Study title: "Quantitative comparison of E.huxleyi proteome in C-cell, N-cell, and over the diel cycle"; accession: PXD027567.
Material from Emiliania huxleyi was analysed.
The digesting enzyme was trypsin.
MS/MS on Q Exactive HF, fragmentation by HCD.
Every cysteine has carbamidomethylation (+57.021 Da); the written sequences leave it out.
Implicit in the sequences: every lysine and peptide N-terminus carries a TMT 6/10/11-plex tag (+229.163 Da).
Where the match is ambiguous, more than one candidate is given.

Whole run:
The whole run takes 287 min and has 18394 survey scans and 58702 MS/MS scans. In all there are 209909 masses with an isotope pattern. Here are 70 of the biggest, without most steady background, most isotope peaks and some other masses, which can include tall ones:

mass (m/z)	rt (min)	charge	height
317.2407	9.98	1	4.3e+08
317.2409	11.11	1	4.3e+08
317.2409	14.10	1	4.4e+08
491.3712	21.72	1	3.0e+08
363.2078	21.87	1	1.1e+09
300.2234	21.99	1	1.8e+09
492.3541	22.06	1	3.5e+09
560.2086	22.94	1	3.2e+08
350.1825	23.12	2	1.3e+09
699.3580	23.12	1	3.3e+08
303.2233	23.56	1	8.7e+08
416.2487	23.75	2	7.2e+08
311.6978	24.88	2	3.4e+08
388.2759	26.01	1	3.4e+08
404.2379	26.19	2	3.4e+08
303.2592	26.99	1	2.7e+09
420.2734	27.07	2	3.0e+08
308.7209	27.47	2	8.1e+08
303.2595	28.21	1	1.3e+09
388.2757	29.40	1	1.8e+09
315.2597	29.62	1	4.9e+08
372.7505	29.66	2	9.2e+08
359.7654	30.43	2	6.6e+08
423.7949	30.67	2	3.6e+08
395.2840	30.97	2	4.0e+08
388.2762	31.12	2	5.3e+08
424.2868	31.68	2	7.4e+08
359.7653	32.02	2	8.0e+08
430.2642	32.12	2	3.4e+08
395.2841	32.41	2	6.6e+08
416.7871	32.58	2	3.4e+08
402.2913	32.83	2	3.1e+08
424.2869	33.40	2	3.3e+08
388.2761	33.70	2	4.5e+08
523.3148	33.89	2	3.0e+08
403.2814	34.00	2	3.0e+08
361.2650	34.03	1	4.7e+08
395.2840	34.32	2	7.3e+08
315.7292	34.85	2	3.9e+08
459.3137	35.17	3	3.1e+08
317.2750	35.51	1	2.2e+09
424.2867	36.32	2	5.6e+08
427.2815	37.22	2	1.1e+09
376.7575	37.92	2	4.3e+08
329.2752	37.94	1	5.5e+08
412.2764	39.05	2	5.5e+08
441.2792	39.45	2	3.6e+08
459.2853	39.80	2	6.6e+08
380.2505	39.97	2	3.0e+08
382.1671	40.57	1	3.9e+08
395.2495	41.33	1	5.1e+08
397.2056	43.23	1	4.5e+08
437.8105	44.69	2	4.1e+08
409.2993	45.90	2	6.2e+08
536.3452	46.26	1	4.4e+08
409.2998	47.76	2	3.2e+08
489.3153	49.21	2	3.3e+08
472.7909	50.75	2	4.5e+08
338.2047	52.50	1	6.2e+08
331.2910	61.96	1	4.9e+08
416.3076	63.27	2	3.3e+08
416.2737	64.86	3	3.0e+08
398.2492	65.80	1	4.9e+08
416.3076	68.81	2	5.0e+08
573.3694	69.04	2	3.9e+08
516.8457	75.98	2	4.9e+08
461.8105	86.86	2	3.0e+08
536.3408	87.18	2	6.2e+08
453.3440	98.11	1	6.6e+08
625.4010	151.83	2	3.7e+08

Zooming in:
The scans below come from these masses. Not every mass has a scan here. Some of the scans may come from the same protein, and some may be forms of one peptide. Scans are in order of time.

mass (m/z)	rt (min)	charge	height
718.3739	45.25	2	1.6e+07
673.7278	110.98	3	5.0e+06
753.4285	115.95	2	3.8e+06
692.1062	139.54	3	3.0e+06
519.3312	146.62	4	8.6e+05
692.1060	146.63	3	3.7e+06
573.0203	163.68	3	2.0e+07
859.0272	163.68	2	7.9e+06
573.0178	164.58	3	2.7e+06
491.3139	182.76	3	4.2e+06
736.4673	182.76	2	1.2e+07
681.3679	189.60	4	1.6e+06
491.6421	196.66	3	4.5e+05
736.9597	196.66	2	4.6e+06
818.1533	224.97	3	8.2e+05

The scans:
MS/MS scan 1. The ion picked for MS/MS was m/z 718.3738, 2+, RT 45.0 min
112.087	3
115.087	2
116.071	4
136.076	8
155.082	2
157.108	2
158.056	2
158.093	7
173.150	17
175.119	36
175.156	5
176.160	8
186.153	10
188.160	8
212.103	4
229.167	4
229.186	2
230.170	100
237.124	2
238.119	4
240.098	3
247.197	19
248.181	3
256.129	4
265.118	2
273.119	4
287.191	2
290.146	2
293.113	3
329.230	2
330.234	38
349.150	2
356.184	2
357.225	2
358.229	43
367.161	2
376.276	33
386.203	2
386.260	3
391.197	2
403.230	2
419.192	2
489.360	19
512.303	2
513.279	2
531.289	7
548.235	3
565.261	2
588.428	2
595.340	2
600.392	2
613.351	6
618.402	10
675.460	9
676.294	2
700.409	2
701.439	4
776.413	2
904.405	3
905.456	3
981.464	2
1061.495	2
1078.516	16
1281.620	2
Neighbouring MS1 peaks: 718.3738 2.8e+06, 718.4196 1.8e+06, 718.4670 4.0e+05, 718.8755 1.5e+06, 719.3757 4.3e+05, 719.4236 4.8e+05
Identified fragments: 175.119 [y1] | 290.146 [y2] | 403.230 [y3] | 531.289 [y4] | 981.464 [y8] | 1078.516 [y9] | 358.229 [b1] | 512.303 [b3] | 613.351 [b4] | 776.413 [b5] | 905.456 [b6] | 157.108 [y1-H2O] | 158.093 [y1-NH3] | 273.119 [y2-NH3] | 386.203 [y3-NH3] | 513.279 [y4-H2O] | 1061.495 [y9-NH3] | 595.340 [b4-H2O] | 330.234 [a1] | 238.119 [int PGT-H2O] | 256.129 [int PGT] | 419.192 [int PGTY] | 548.235 [int PGTYE] | 676.294 [int PGTYEQ] | 112.087 [immonium R-NH3] | 136.076 [immonium Y] | 230.170 [intact tag]
Best hit: QPGTYEQLDR 0.99
Source protein: glutamate-1-semialdehyde 2,1-aminomutase (EHUX00137_LOCUS42433, A0A7S3X2I9)

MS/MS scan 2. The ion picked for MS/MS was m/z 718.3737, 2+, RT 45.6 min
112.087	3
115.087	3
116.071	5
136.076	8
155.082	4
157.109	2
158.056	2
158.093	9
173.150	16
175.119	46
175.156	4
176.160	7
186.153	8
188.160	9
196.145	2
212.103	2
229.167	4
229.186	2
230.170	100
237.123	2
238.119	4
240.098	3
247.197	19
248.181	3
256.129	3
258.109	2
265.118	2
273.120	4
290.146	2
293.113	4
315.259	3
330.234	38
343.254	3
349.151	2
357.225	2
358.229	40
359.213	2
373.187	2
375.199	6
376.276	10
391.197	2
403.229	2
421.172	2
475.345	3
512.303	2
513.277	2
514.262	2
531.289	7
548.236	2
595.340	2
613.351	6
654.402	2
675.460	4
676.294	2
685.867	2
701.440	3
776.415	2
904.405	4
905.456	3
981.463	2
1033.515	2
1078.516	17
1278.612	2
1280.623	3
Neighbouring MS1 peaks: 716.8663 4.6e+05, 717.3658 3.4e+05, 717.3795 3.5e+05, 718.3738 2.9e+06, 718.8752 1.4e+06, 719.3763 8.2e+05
Same precursor as scan 1. Shared peaks include that scan's b5, b6, y1, y2, y3, y4, y8 and y9.
Identified fragments: 175.119 [y1] | 290.146 [y2] | 403.229 [y3] | 531.289 [y4] | 981.463 [y8] | 1078.516 [y9] | 358.229 [b1] | 512.303 [b3] | 613.351 [b4] | 776.415 [b5] | 905.456 [b6] | 1033.515 [b7] | 157.109 [y1-H2O] | 158.093 [y1-NH3] | 273.120 [y2-NH3] | 513.277 [y4-H2O] | 514.262 [y4-NH3] | 595.340 [b4-H2O] | 330.234 [a1] | 155.082 [int PG] | 237.123 [int TY-CO] | 238.119 [int PGT-H2O] | 240.098 [int EQ-H2O] | 256.129 [int PGT] | 258.109 [int EQ] | 265.118 [int TY] | 293.113 [int YE] | 421.172 [int YEQ] | 548.236 [int PGTYE] | 676.294 [int PGTYEQ] | 112.087 [immonium R-NH3] | 136.076 [immonium Y] | 230.170 [intact tag]
Best hit: QPGTYEQLDR 0.99
Source protein: glutamate-1-semialdehyde 2,1-aminomutase (EHUX00137_LOCUS42433, A0A7S3X2I9)

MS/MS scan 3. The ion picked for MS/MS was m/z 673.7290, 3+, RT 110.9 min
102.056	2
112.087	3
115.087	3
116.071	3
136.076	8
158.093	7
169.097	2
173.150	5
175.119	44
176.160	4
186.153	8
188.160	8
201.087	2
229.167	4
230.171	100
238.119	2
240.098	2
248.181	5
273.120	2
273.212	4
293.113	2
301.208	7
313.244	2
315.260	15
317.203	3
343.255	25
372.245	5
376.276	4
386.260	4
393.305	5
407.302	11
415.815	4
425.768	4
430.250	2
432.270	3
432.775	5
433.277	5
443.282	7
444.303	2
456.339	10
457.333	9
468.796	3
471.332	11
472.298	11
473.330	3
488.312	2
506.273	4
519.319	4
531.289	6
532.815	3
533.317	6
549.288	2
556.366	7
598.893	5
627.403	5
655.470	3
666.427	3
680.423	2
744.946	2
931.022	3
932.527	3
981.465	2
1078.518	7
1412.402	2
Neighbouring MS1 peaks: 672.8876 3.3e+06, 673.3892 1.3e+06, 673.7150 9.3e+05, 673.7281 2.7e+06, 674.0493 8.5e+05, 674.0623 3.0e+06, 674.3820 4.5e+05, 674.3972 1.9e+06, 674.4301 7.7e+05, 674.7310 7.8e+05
Relative to scan 1, this peptide measures about 583.43 Da heavier. Recurring here: scan 1's y1, y4, y8 and y9.
Identified fragments: 175.119 [y1] | 531.289 [y4] | 981.465 [y8] | 1078.518 [y9] | 343.255 [b1] | 456.339 [b2] | 407.302 [b3²⁺] | 471.332 [b4²⁺] | 598.893 [b7²⁺] | 680.423 [b8²⁺] | 744.946 [b9²⁺] | 158.093 [y1-NH3] | 273.120 [y2-NH3] | 315.260 [a1] | 102.056 [immonium E] | 112.087 [immonium R-NH3] | 136.076 [immonium Y] | 230.171 [intact tag]
Best hit: ILKQPGTYEQLDR 0.99
Source protein: glutamate-1-semialdehyde 2,1-aminomutase (EHUX00137_LOCUS42433, A0A7S3X2I9)

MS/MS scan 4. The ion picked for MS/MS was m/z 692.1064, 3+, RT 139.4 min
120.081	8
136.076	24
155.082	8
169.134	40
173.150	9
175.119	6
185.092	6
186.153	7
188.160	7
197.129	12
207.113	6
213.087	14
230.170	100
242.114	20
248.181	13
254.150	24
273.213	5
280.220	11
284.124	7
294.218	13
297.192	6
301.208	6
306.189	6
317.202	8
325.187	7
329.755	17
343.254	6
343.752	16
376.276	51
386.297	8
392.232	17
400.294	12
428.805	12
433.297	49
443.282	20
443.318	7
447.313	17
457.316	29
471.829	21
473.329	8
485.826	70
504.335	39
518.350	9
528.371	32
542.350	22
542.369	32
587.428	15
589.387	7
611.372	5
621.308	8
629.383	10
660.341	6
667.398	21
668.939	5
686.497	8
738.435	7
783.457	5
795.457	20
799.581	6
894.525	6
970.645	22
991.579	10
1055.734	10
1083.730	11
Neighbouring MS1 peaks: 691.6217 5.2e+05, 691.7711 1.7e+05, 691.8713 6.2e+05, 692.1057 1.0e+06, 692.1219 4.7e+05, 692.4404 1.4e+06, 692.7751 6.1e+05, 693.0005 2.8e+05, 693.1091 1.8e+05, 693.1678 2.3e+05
Identified fragments: 376.276 [y1] | 433.297 [y2] | 504.335 [y3] | 667.398 [y4] | 738.435 [y5] | 795.457 [y6] | 894.525 [y7] | 991.579 [y8] | 587.428 [b1] | 294.218 [b1²⁺] | 686.497 [b2] | 343.752 [b2²⁺] | 799.581 [b3] | 400.294 [b3²⁺] | 428.805 [b4²⁺] | 457.316 [b5²⁺] | 970.645 [b6] | 485.826 [b6²⁺] | 1083.730 [b7] | 542.369 [b7²⁺] | 668.939 [b10²⁺] | 1055.734 [a7] | 169.134 [int PV-CO] | 197.129 [int PV] | 254.150 [int PVG] | 325.187 [int GGLP] | 136.076 [immonium Y] | 230.170 [intact tag]
Best hit: KVIGGGLPVGAYAGK 0.99
Source protein: glutamate-1-semialdehyde 2,1-aminomutase (EHUX00137_LOCUS42433, A0A7S3X2I9)

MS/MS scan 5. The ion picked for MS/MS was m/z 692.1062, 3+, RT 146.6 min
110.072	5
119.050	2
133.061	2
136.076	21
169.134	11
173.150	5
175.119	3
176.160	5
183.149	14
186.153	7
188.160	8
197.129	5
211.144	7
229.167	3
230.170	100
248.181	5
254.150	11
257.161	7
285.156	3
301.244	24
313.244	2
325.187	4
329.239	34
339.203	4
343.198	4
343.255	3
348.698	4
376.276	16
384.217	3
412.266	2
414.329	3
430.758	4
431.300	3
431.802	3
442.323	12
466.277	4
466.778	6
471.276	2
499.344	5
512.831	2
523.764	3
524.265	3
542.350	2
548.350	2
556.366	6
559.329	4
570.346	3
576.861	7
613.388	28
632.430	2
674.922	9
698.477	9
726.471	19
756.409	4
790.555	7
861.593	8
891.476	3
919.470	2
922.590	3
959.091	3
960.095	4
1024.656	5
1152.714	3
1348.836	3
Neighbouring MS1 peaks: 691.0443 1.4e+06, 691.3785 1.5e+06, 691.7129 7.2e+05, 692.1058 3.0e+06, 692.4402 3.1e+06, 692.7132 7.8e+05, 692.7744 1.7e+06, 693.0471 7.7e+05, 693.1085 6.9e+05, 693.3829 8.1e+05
Identified fragments: 376.276 [y1] | 790.555 [y3] | 861.593 [y4] | 431.300 [y4²⁺] | 1024.656 [y5] | 512.831 [y5²⁺] | 548.350 [y6²⁺] | 1152.714 [y7] | 576.861 [y7²⁺] | 1348.836 [y9] | 674.922 [y9²⁺] | 329.239 [b1] | 442.323 [b2] | 499.344 [b3] | 556.366 [b4] | 613.388 [b5] | 726.471 [b6] | 922.590 [b8] | 301.244 [a1] | 414.329 [a2] | 698.477 [a6] | 169.134 [int PV-CO] | 183.149 [int LP-CO] | 197.129 [int PV] | 211.144 [int LP] | 254.150 [int PVG] | 285.156 [int IGGG] | 325.187 [int GGLP] | 136.076 [immonium Y] | 230.170 [intact tag] | 431.802 [y4²⁺ 13C]
Best hit: VIGGGLPVGAYAGKK 0.99
Source protein: glutamate-1-semialdehyde 2,1-aminomutase (EHUX00137_LOCUS42433, A0A7S3X2I9)
Likely interfering peptide: GPSVEGYPSCLKPIN, 3+, precursor 692.71. Ions: 133.061 [y1] | 343.198 [y3] | 471.276 [b3] | 570.346 [b4] | 756.409 [b6] | 919.470 [b7]

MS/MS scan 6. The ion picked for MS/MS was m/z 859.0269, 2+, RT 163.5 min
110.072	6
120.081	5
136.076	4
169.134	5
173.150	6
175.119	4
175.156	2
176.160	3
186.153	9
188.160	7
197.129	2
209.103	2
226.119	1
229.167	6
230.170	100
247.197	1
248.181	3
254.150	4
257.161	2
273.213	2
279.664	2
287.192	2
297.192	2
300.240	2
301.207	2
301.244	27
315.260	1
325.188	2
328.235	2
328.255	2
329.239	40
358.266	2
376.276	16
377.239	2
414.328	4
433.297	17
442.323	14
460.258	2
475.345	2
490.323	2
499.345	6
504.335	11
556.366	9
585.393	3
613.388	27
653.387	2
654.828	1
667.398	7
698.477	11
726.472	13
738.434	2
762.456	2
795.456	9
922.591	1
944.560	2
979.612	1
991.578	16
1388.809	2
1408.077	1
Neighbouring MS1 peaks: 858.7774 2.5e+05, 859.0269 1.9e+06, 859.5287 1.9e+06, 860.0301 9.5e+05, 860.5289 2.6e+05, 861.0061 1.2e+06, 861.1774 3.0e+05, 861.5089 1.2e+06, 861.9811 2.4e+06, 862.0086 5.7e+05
Against scan 5, the neutral mass is about 357.26 Da lighter. The peaks in common include scan 5's b1, b2, b3, b4, b5, b6, b8 and y1. Shifted by that mass: that scan's y3 to 433.297 (y2 here), y4 to 504.335 (y3 here), y5 to 667.398 (y4 here), y7 to 795.456 (y6 here), y9 to 991.578 (y8 here).
Identified fragments: 376.276 [y1] | 433.297 [y2] | 504.335 [y3] | 667.398 [y4] | 738.434 [y5] | 795.456 [y6] | 991.578 [y8] | 1388.809 [y13] | 329.239 [b1] | 442.323 [b2] | 499.345 [b3] | 556.366 [b4] | 613.388 [b5] | 726.472 [b6] | 922.591 [b8] | 979.612 [b9] | 358.266 [y1-H2O] | 301.244 [a1] | 414.328 [a2] | 585.393 [a5] | 698.477 [a6] | 169.134 [int PV-CO] | 197.129 [int PV] | 254.150 [int PVG] | 325.188 [int GGLP] | 136.076 [immonium Y] | 230.170 [intact tag]
Best hit: VIGGGLPVGAYAGK 0.99
Source protein: glutamate-1-semialdehyde 2,1-aminomutase (EHUX00137_LOCUS42433, A0A7S3X2I9)

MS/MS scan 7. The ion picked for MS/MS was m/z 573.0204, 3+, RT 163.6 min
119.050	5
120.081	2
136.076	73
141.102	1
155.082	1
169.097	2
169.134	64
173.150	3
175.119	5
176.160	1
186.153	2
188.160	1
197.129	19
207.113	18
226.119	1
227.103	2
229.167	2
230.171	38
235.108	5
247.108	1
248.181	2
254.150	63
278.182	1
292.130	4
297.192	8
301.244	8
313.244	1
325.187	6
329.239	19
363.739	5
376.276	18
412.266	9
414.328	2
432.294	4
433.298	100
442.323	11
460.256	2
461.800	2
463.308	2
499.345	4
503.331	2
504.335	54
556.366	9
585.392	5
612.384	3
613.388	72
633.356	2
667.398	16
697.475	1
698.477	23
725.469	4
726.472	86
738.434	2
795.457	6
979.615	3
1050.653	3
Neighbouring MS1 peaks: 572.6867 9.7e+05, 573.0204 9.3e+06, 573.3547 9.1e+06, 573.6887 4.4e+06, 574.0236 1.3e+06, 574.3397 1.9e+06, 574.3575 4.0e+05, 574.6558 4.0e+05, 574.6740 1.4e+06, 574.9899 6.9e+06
The same neutral mass as scan 6, at another charge and at about the same time. The peaks in common include that scan's b6, b9, y1, y2, y3, y4, y5 and y6.
Identified fragments: 376.276 [y1] | 433.298 [y2] | 504.335 [y3] | 667.398 [y4] | 738.434 [y5] | 795.457 [y6] | 329.239 [b1] | 442.323 [b2] | 499.345 [b3] | 556.366 [b4] | 613.388 [b5] | 726.472 [b6] | 979.615 [b9] | 1050.653 [b10] | 301.244 [a1] | 414.328 [a2] | 585.392 [a5] | 698.477 [a6] | 169.134 [int PV-CO] | 197.129 [int PV] | 207.113 [int AY-CO] | 235.108 [int AY] | 254.150 [int PVG] | 292.130 [int GAY] | 325.187 [int GGLP] | 136.076 [immonium Y] | 230.171 [intact tag]
Best hit: VIGGGLPVGAYAGK 0.99
Source protein: glutamate-1-semialdehyde 2,1-aminomutase (EHUX00137_LOCUS42433, A0A7S3X2I9)

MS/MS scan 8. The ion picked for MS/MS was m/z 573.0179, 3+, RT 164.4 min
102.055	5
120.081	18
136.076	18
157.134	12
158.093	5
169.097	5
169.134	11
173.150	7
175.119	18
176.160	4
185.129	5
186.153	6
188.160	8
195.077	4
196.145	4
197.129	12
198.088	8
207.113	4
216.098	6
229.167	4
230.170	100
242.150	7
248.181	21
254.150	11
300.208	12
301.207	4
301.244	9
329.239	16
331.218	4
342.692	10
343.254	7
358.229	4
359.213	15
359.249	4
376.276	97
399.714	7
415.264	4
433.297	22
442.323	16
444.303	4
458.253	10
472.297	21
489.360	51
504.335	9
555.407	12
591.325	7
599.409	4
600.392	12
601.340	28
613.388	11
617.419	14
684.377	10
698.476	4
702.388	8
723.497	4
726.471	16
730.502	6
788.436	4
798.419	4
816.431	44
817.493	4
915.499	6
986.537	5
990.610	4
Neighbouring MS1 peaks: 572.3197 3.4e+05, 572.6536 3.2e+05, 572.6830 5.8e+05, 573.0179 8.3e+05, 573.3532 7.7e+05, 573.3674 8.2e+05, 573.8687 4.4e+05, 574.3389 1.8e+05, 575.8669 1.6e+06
Identified fragments: 376.276 [y1] | 489.360 [y2] | 617.419 [y3] | 730.502 [y4] | 359.213 [b1] | 472.297 [b2] | 601.340 [b3] | 702.388 [b4] | 816.431 [b5] | 915.499 [b6] | 986.537 [b7] | 359.249 [y1-NH3] | 599.409 [y3-H2O] | 600.392 [y3-NH3] | 684.377 [b4-H2O] | 798.419 [b5-H2O] | 331.218 [a1] | 444.303 [a2] | 788.436 [a5] | 102.055 [immonium E] | 230.170 [intact tag]
Best hit: ELETNVALQLK selected as M+1 0.90; or VIGGGLPVGAYAGK 0.05
Source protein: Putative mitochondrial elongation factor (EMIHUDRAFT_453823, R1CQF0)

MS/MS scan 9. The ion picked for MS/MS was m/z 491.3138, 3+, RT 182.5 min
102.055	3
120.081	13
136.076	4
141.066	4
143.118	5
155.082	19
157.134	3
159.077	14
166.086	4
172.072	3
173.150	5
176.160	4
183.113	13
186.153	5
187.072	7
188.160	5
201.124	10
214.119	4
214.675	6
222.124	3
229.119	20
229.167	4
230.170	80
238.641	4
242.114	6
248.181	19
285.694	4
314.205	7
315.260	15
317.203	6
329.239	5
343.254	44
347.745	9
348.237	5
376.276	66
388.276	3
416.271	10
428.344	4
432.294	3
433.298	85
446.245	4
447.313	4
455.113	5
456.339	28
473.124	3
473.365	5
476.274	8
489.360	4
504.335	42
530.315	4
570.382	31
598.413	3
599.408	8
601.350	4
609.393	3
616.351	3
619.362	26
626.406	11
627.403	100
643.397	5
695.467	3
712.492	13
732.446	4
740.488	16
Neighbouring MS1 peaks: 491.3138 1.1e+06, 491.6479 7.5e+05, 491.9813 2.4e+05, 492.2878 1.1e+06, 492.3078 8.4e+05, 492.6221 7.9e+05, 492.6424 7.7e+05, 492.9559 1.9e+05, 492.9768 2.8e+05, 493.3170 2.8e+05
Identified fragments: 376.276 [y1] | 433.298 [y2] | 504.335 [y3] | 619.362 [y4] | 732.446 [y5] | 343.254 [b1] | 456.339 [b2] | 570.382 [b3] | 627.403 [b4] | 740.488 [b5] | 416.271 [y2-NH3] | 601.350 [y4-H2O] | 609.393 [b4-H2O] | 315.260 [a1] | 428.344 [a2] | 599.408 [a4] | 712.492 [a5] | 159.077 [int DA-CO] | 172.072 [int NG] | 187.072 [int DA] | 201.124 [int LD-CO] | 229.119 [int LD] | 230.170 [intact tag]
Best hit: LINGILDAGK 0.99
Source protein: glutamate-1-semialdehyde 2,1-aminomutase (EHUX00137_LOCUS42433, A0A7S3X2I9)

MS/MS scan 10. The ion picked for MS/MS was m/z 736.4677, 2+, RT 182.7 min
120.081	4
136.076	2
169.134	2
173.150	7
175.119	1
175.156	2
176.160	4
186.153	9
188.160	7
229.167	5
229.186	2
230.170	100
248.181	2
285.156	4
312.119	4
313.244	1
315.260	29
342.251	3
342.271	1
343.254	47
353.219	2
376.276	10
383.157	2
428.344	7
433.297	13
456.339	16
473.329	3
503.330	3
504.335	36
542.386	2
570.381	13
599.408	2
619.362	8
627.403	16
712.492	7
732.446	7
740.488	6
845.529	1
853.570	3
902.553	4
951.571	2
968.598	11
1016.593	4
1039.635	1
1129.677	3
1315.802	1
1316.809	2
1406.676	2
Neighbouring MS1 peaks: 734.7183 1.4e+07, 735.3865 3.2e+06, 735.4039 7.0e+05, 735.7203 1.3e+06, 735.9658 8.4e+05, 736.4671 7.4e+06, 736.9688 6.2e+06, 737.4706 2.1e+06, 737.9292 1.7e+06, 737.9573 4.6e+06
The same neutral mass as scan 9, at another charge and at about the same time. Shared peaks include scan 9's b3, b4, b5, y1, y2, y3, y4 and y5.
Identified fragments: 376.276 [y1] | 433.297 [y2] | 504.335 [y3] | 619.362 [y4] | 732.446 [y5] | 845.529 [y6] | 902.553 [y7] | 1016.593 [y8] | 1129.677 [y9] | 343.254 [b1] | 456.339 [b2] | 570.381 [b3] | 627.403 [b4] | 740.488 [b5] | 853.570 [b6] | 968.598 [b7] | 1039.635 [b8] | 951.571 [b7-NH3] | 315.260 [a1] | 428.344 [a2] | 542.386 [a3] | 599.408 [a4] | 712.492 [a5] | 285.156 [int ING] | 230.170 [intact tag]
Best hit: LINGILDAGK 0.99
Source protein: glutamate-1-semialdehyde 2,1-aminomutase (EHUX00137_LOCUS42433, A0A7S3X2I9)

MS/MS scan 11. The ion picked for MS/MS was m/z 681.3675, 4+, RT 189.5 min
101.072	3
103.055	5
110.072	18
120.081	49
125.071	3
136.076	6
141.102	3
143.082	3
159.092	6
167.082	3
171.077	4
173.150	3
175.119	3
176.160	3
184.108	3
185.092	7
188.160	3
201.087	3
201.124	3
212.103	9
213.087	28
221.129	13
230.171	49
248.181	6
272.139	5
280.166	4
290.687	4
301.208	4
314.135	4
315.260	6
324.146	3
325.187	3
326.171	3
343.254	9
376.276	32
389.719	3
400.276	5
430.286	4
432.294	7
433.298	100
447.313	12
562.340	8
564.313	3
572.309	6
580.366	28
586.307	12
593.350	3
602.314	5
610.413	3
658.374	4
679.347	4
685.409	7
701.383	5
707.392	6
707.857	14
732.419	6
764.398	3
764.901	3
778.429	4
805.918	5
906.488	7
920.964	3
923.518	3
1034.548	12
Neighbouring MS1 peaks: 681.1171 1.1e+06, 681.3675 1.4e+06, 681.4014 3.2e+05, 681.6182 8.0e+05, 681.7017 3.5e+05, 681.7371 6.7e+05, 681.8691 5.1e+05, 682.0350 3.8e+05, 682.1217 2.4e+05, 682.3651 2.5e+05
Identified fragments: 376.276 [y1] | 433.298 [y2] | 580.366 [y3] | 290.687 [y3²⁺] | 343.254 [b1] | 430.286 [b2] | 593.350 [b3] | 707.392 [b5] | 778.429 [b6] | 906.488 [b7] | 1034.548 [b8] | 586.307 [b9²⁺] | 679.347 [b10²⁺] | 707.857 [b11²⁺] | 764.398 [b12²⁺] | 920.964 [b15²⁺] | 805.918 [b13-H2O²⁺] | 315.260 [a1] | 185.092 [int PD-CO] | 201.124 [int LS] | 213.087 [int PD] | 314.135 [int TPD] | 324.146 [int HW] | 326.171 [int PDL] | 101.072 [immonium Q] | 110.072 [immonium H] | 120.081 [immonium F] | 136.076 [immonium Y] | 159.092 [immonium W] | 230.171 [intact tag] | 764.901 [b12²⁺ 13C]
Best hit: ISYGGAQQHWGITPDLSTFGK selected as M+1 0.99
Source protein: glutamate-1-semialdehyde 2,1-aminomutase (EHUX00137_LOCUS42433, A0A7S3X2I9)

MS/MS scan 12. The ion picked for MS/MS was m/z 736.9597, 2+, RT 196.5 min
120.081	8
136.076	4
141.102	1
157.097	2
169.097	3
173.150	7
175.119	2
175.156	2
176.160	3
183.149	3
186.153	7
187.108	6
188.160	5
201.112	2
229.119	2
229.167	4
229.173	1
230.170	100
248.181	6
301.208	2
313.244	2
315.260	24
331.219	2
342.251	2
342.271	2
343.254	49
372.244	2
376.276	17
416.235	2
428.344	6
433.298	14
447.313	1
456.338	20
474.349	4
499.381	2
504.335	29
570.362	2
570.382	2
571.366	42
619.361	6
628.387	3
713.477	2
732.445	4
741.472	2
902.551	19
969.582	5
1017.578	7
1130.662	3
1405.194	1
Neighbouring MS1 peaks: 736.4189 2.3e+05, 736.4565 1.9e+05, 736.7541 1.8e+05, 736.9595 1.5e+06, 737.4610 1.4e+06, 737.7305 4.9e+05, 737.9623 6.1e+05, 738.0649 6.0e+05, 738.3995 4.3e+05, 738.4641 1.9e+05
Relative to scan 10, the neutral mass is about 0.98 Da heavier. The peaks in common include scan 10's b1, b2, y1, y2, y3, y4, y5 and y7. Moved by the same mass: that scan's b3 to 571.366, b4 to 628.387, b5 to 741.472, b7 to 969.582, y8 to 1017.578.
Identified fragments: 376.276 [y1] | 433.298 [y2] | 504.335 [y3] | 619.361 [y4] | 732.445 [y5] | 902.551 [y7] | 1017.578 [y8] | 1130.662 [y9] | 343.254 [b1] | 456.338 [b2] | 571.366 [b3] | 628.387 [b4] | 741.472 [b5] | 969.582 [b7] | 315.260 [a1] | 428.344 [a2] | 713.477 [a5] | 229.119 [int IN[Deamidated]] | 230.170 [intact tag]
Best hit: LIN[Deamidated]GILDAGK 0.99
Source protein: glutamate-1-semialdehyde 2,1-aminomutase (EHUX00137_LOCUS42433, A0A7S3X2I9)

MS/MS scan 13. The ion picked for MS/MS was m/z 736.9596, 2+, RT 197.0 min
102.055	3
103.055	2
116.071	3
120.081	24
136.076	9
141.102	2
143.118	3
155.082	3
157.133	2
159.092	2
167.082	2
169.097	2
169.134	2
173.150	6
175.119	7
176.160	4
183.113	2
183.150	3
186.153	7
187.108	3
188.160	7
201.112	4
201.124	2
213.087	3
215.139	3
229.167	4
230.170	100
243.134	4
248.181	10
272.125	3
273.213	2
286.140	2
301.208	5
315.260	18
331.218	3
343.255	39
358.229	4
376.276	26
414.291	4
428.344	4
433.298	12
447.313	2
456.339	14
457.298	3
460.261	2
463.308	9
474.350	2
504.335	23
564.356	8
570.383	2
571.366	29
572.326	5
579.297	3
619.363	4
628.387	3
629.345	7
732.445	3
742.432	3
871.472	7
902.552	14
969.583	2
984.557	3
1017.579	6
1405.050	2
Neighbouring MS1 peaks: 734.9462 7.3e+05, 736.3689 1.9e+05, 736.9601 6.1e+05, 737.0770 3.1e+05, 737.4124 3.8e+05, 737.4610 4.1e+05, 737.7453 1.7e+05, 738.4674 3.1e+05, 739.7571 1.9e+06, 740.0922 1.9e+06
Same precursor as scan 12. The peaks in common include that scan's b7, y1, y2, y3, y4, y5, y7 and y8.
Identified fragments: 376.276 [y1] | 433.298 [y2] | 504.335 [y3] | 619.363 [y4] | 732.445 [y5] | 902.552 [y7] | 1017.579 [y8] | 343.255 [b1] | 456.339 [b2] | 571.366 [b3] | 628.387 [b4] | 969.583 [b7] | 315.260 [a1] | 428.344 [a2] | 286.140 [int IN[Deamidated]G] | 230.170 [intact tag]
Best hit: LIN[Deamidated]GILDAGK 0.99
Source protein: glutamate-1-semialdehyde 2,1-aminomutase (EHUX00137_LOCUS42433, A0A7S3X2I9)

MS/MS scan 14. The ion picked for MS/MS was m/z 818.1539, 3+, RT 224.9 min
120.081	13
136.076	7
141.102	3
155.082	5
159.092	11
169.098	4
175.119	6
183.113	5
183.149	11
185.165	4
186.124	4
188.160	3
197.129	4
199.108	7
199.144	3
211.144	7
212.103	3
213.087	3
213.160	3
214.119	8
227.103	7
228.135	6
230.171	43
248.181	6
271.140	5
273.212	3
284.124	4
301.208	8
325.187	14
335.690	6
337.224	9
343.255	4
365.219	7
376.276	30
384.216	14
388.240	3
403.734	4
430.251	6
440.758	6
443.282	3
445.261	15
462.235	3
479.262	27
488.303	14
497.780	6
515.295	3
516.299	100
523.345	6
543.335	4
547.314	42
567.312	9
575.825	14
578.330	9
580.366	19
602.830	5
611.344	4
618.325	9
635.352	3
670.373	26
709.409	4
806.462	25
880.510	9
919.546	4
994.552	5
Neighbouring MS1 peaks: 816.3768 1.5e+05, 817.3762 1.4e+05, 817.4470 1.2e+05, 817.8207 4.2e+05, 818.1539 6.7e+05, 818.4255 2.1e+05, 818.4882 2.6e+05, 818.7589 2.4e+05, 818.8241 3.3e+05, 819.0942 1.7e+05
Identified fragments: -
Best hit: no peptide assigned

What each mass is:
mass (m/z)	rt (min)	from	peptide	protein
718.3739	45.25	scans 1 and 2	QPGTYEQLDR	glutamate-1-semialdehyde 2,1-aminomutase (A0A7S3X2I9)
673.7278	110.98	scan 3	ILKQPGTYEQLDR	glutamate-1-semialdehyde 2,1-aminomutase (A0A7S3X2I9)
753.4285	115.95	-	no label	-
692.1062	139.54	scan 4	KVIGGGLPVGAYAGK	glutamate-1-semialdehyde 2,1-aminomutase (A0A7S3X2I9)
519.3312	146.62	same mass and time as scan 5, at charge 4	VIGGGLPVGAYAGKK	glutamate-1-semialdehyde 2,1-aminomutase (A0A7S3X2I9)
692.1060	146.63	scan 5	VIGGGLPVGAYAGKK	glutamate-1-semialdehyde 2,1-aminomutase (A0A7S3X2I9)
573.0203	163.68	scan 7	VIGGGLPVGAYAGK	glutamate-1-semialdehyde 2,1-aminomutase (A0A7S3X2I9)
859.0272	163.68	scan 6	VIGGGLPVGAYAGK	glutamate-1-semialdehyde 2,1-aminomutase (A0A7S3X2I9)
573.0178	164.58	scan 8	ELETNVALQLK selected as M+1	Putative mitochondrial elongation factor (R1CQF0)
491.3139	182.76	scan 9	LINGILDAGK	glutamate-1-semialdehyde 2,1-aminomutase (A0A7S3X2I9)
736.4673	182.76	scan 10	LINGILDAGK	glutamate-1-semialdehyde 2,1-aminomutase (A0A7S3X2I9)
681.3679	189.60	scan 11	ISYGGAQQHWGITPDLSTFGK selected as M+1	glutamate-1-semialdehyde 2,1-aminomutase (A0A7S3X2I9)
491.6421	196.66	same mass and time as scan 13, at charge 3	LIN[Deamidated]GILDAGK	glutamate-1-semialdehyde 2,1-aminomutase (A0A7S3X2I9)
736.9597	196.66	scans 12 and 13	LIN[Deamidated]GILDAGK	glutamate-1-semialdehyde 2,1-aminomutase (A0A7S3X2I9)
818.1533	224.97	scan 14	no label	-

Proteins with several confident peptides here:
- Scans 1, 2, 3, 4, 5, 6, 7, 9, 10, 11, 12 and 13: 7 peptides of glutamate-1-semialdehyde 2,1-aminomutase (EHUX00137_LOCUS42433, A0A7S3X2I9). These scans cover residues 293-328, 362-374 and 379-388 of its 473 residues.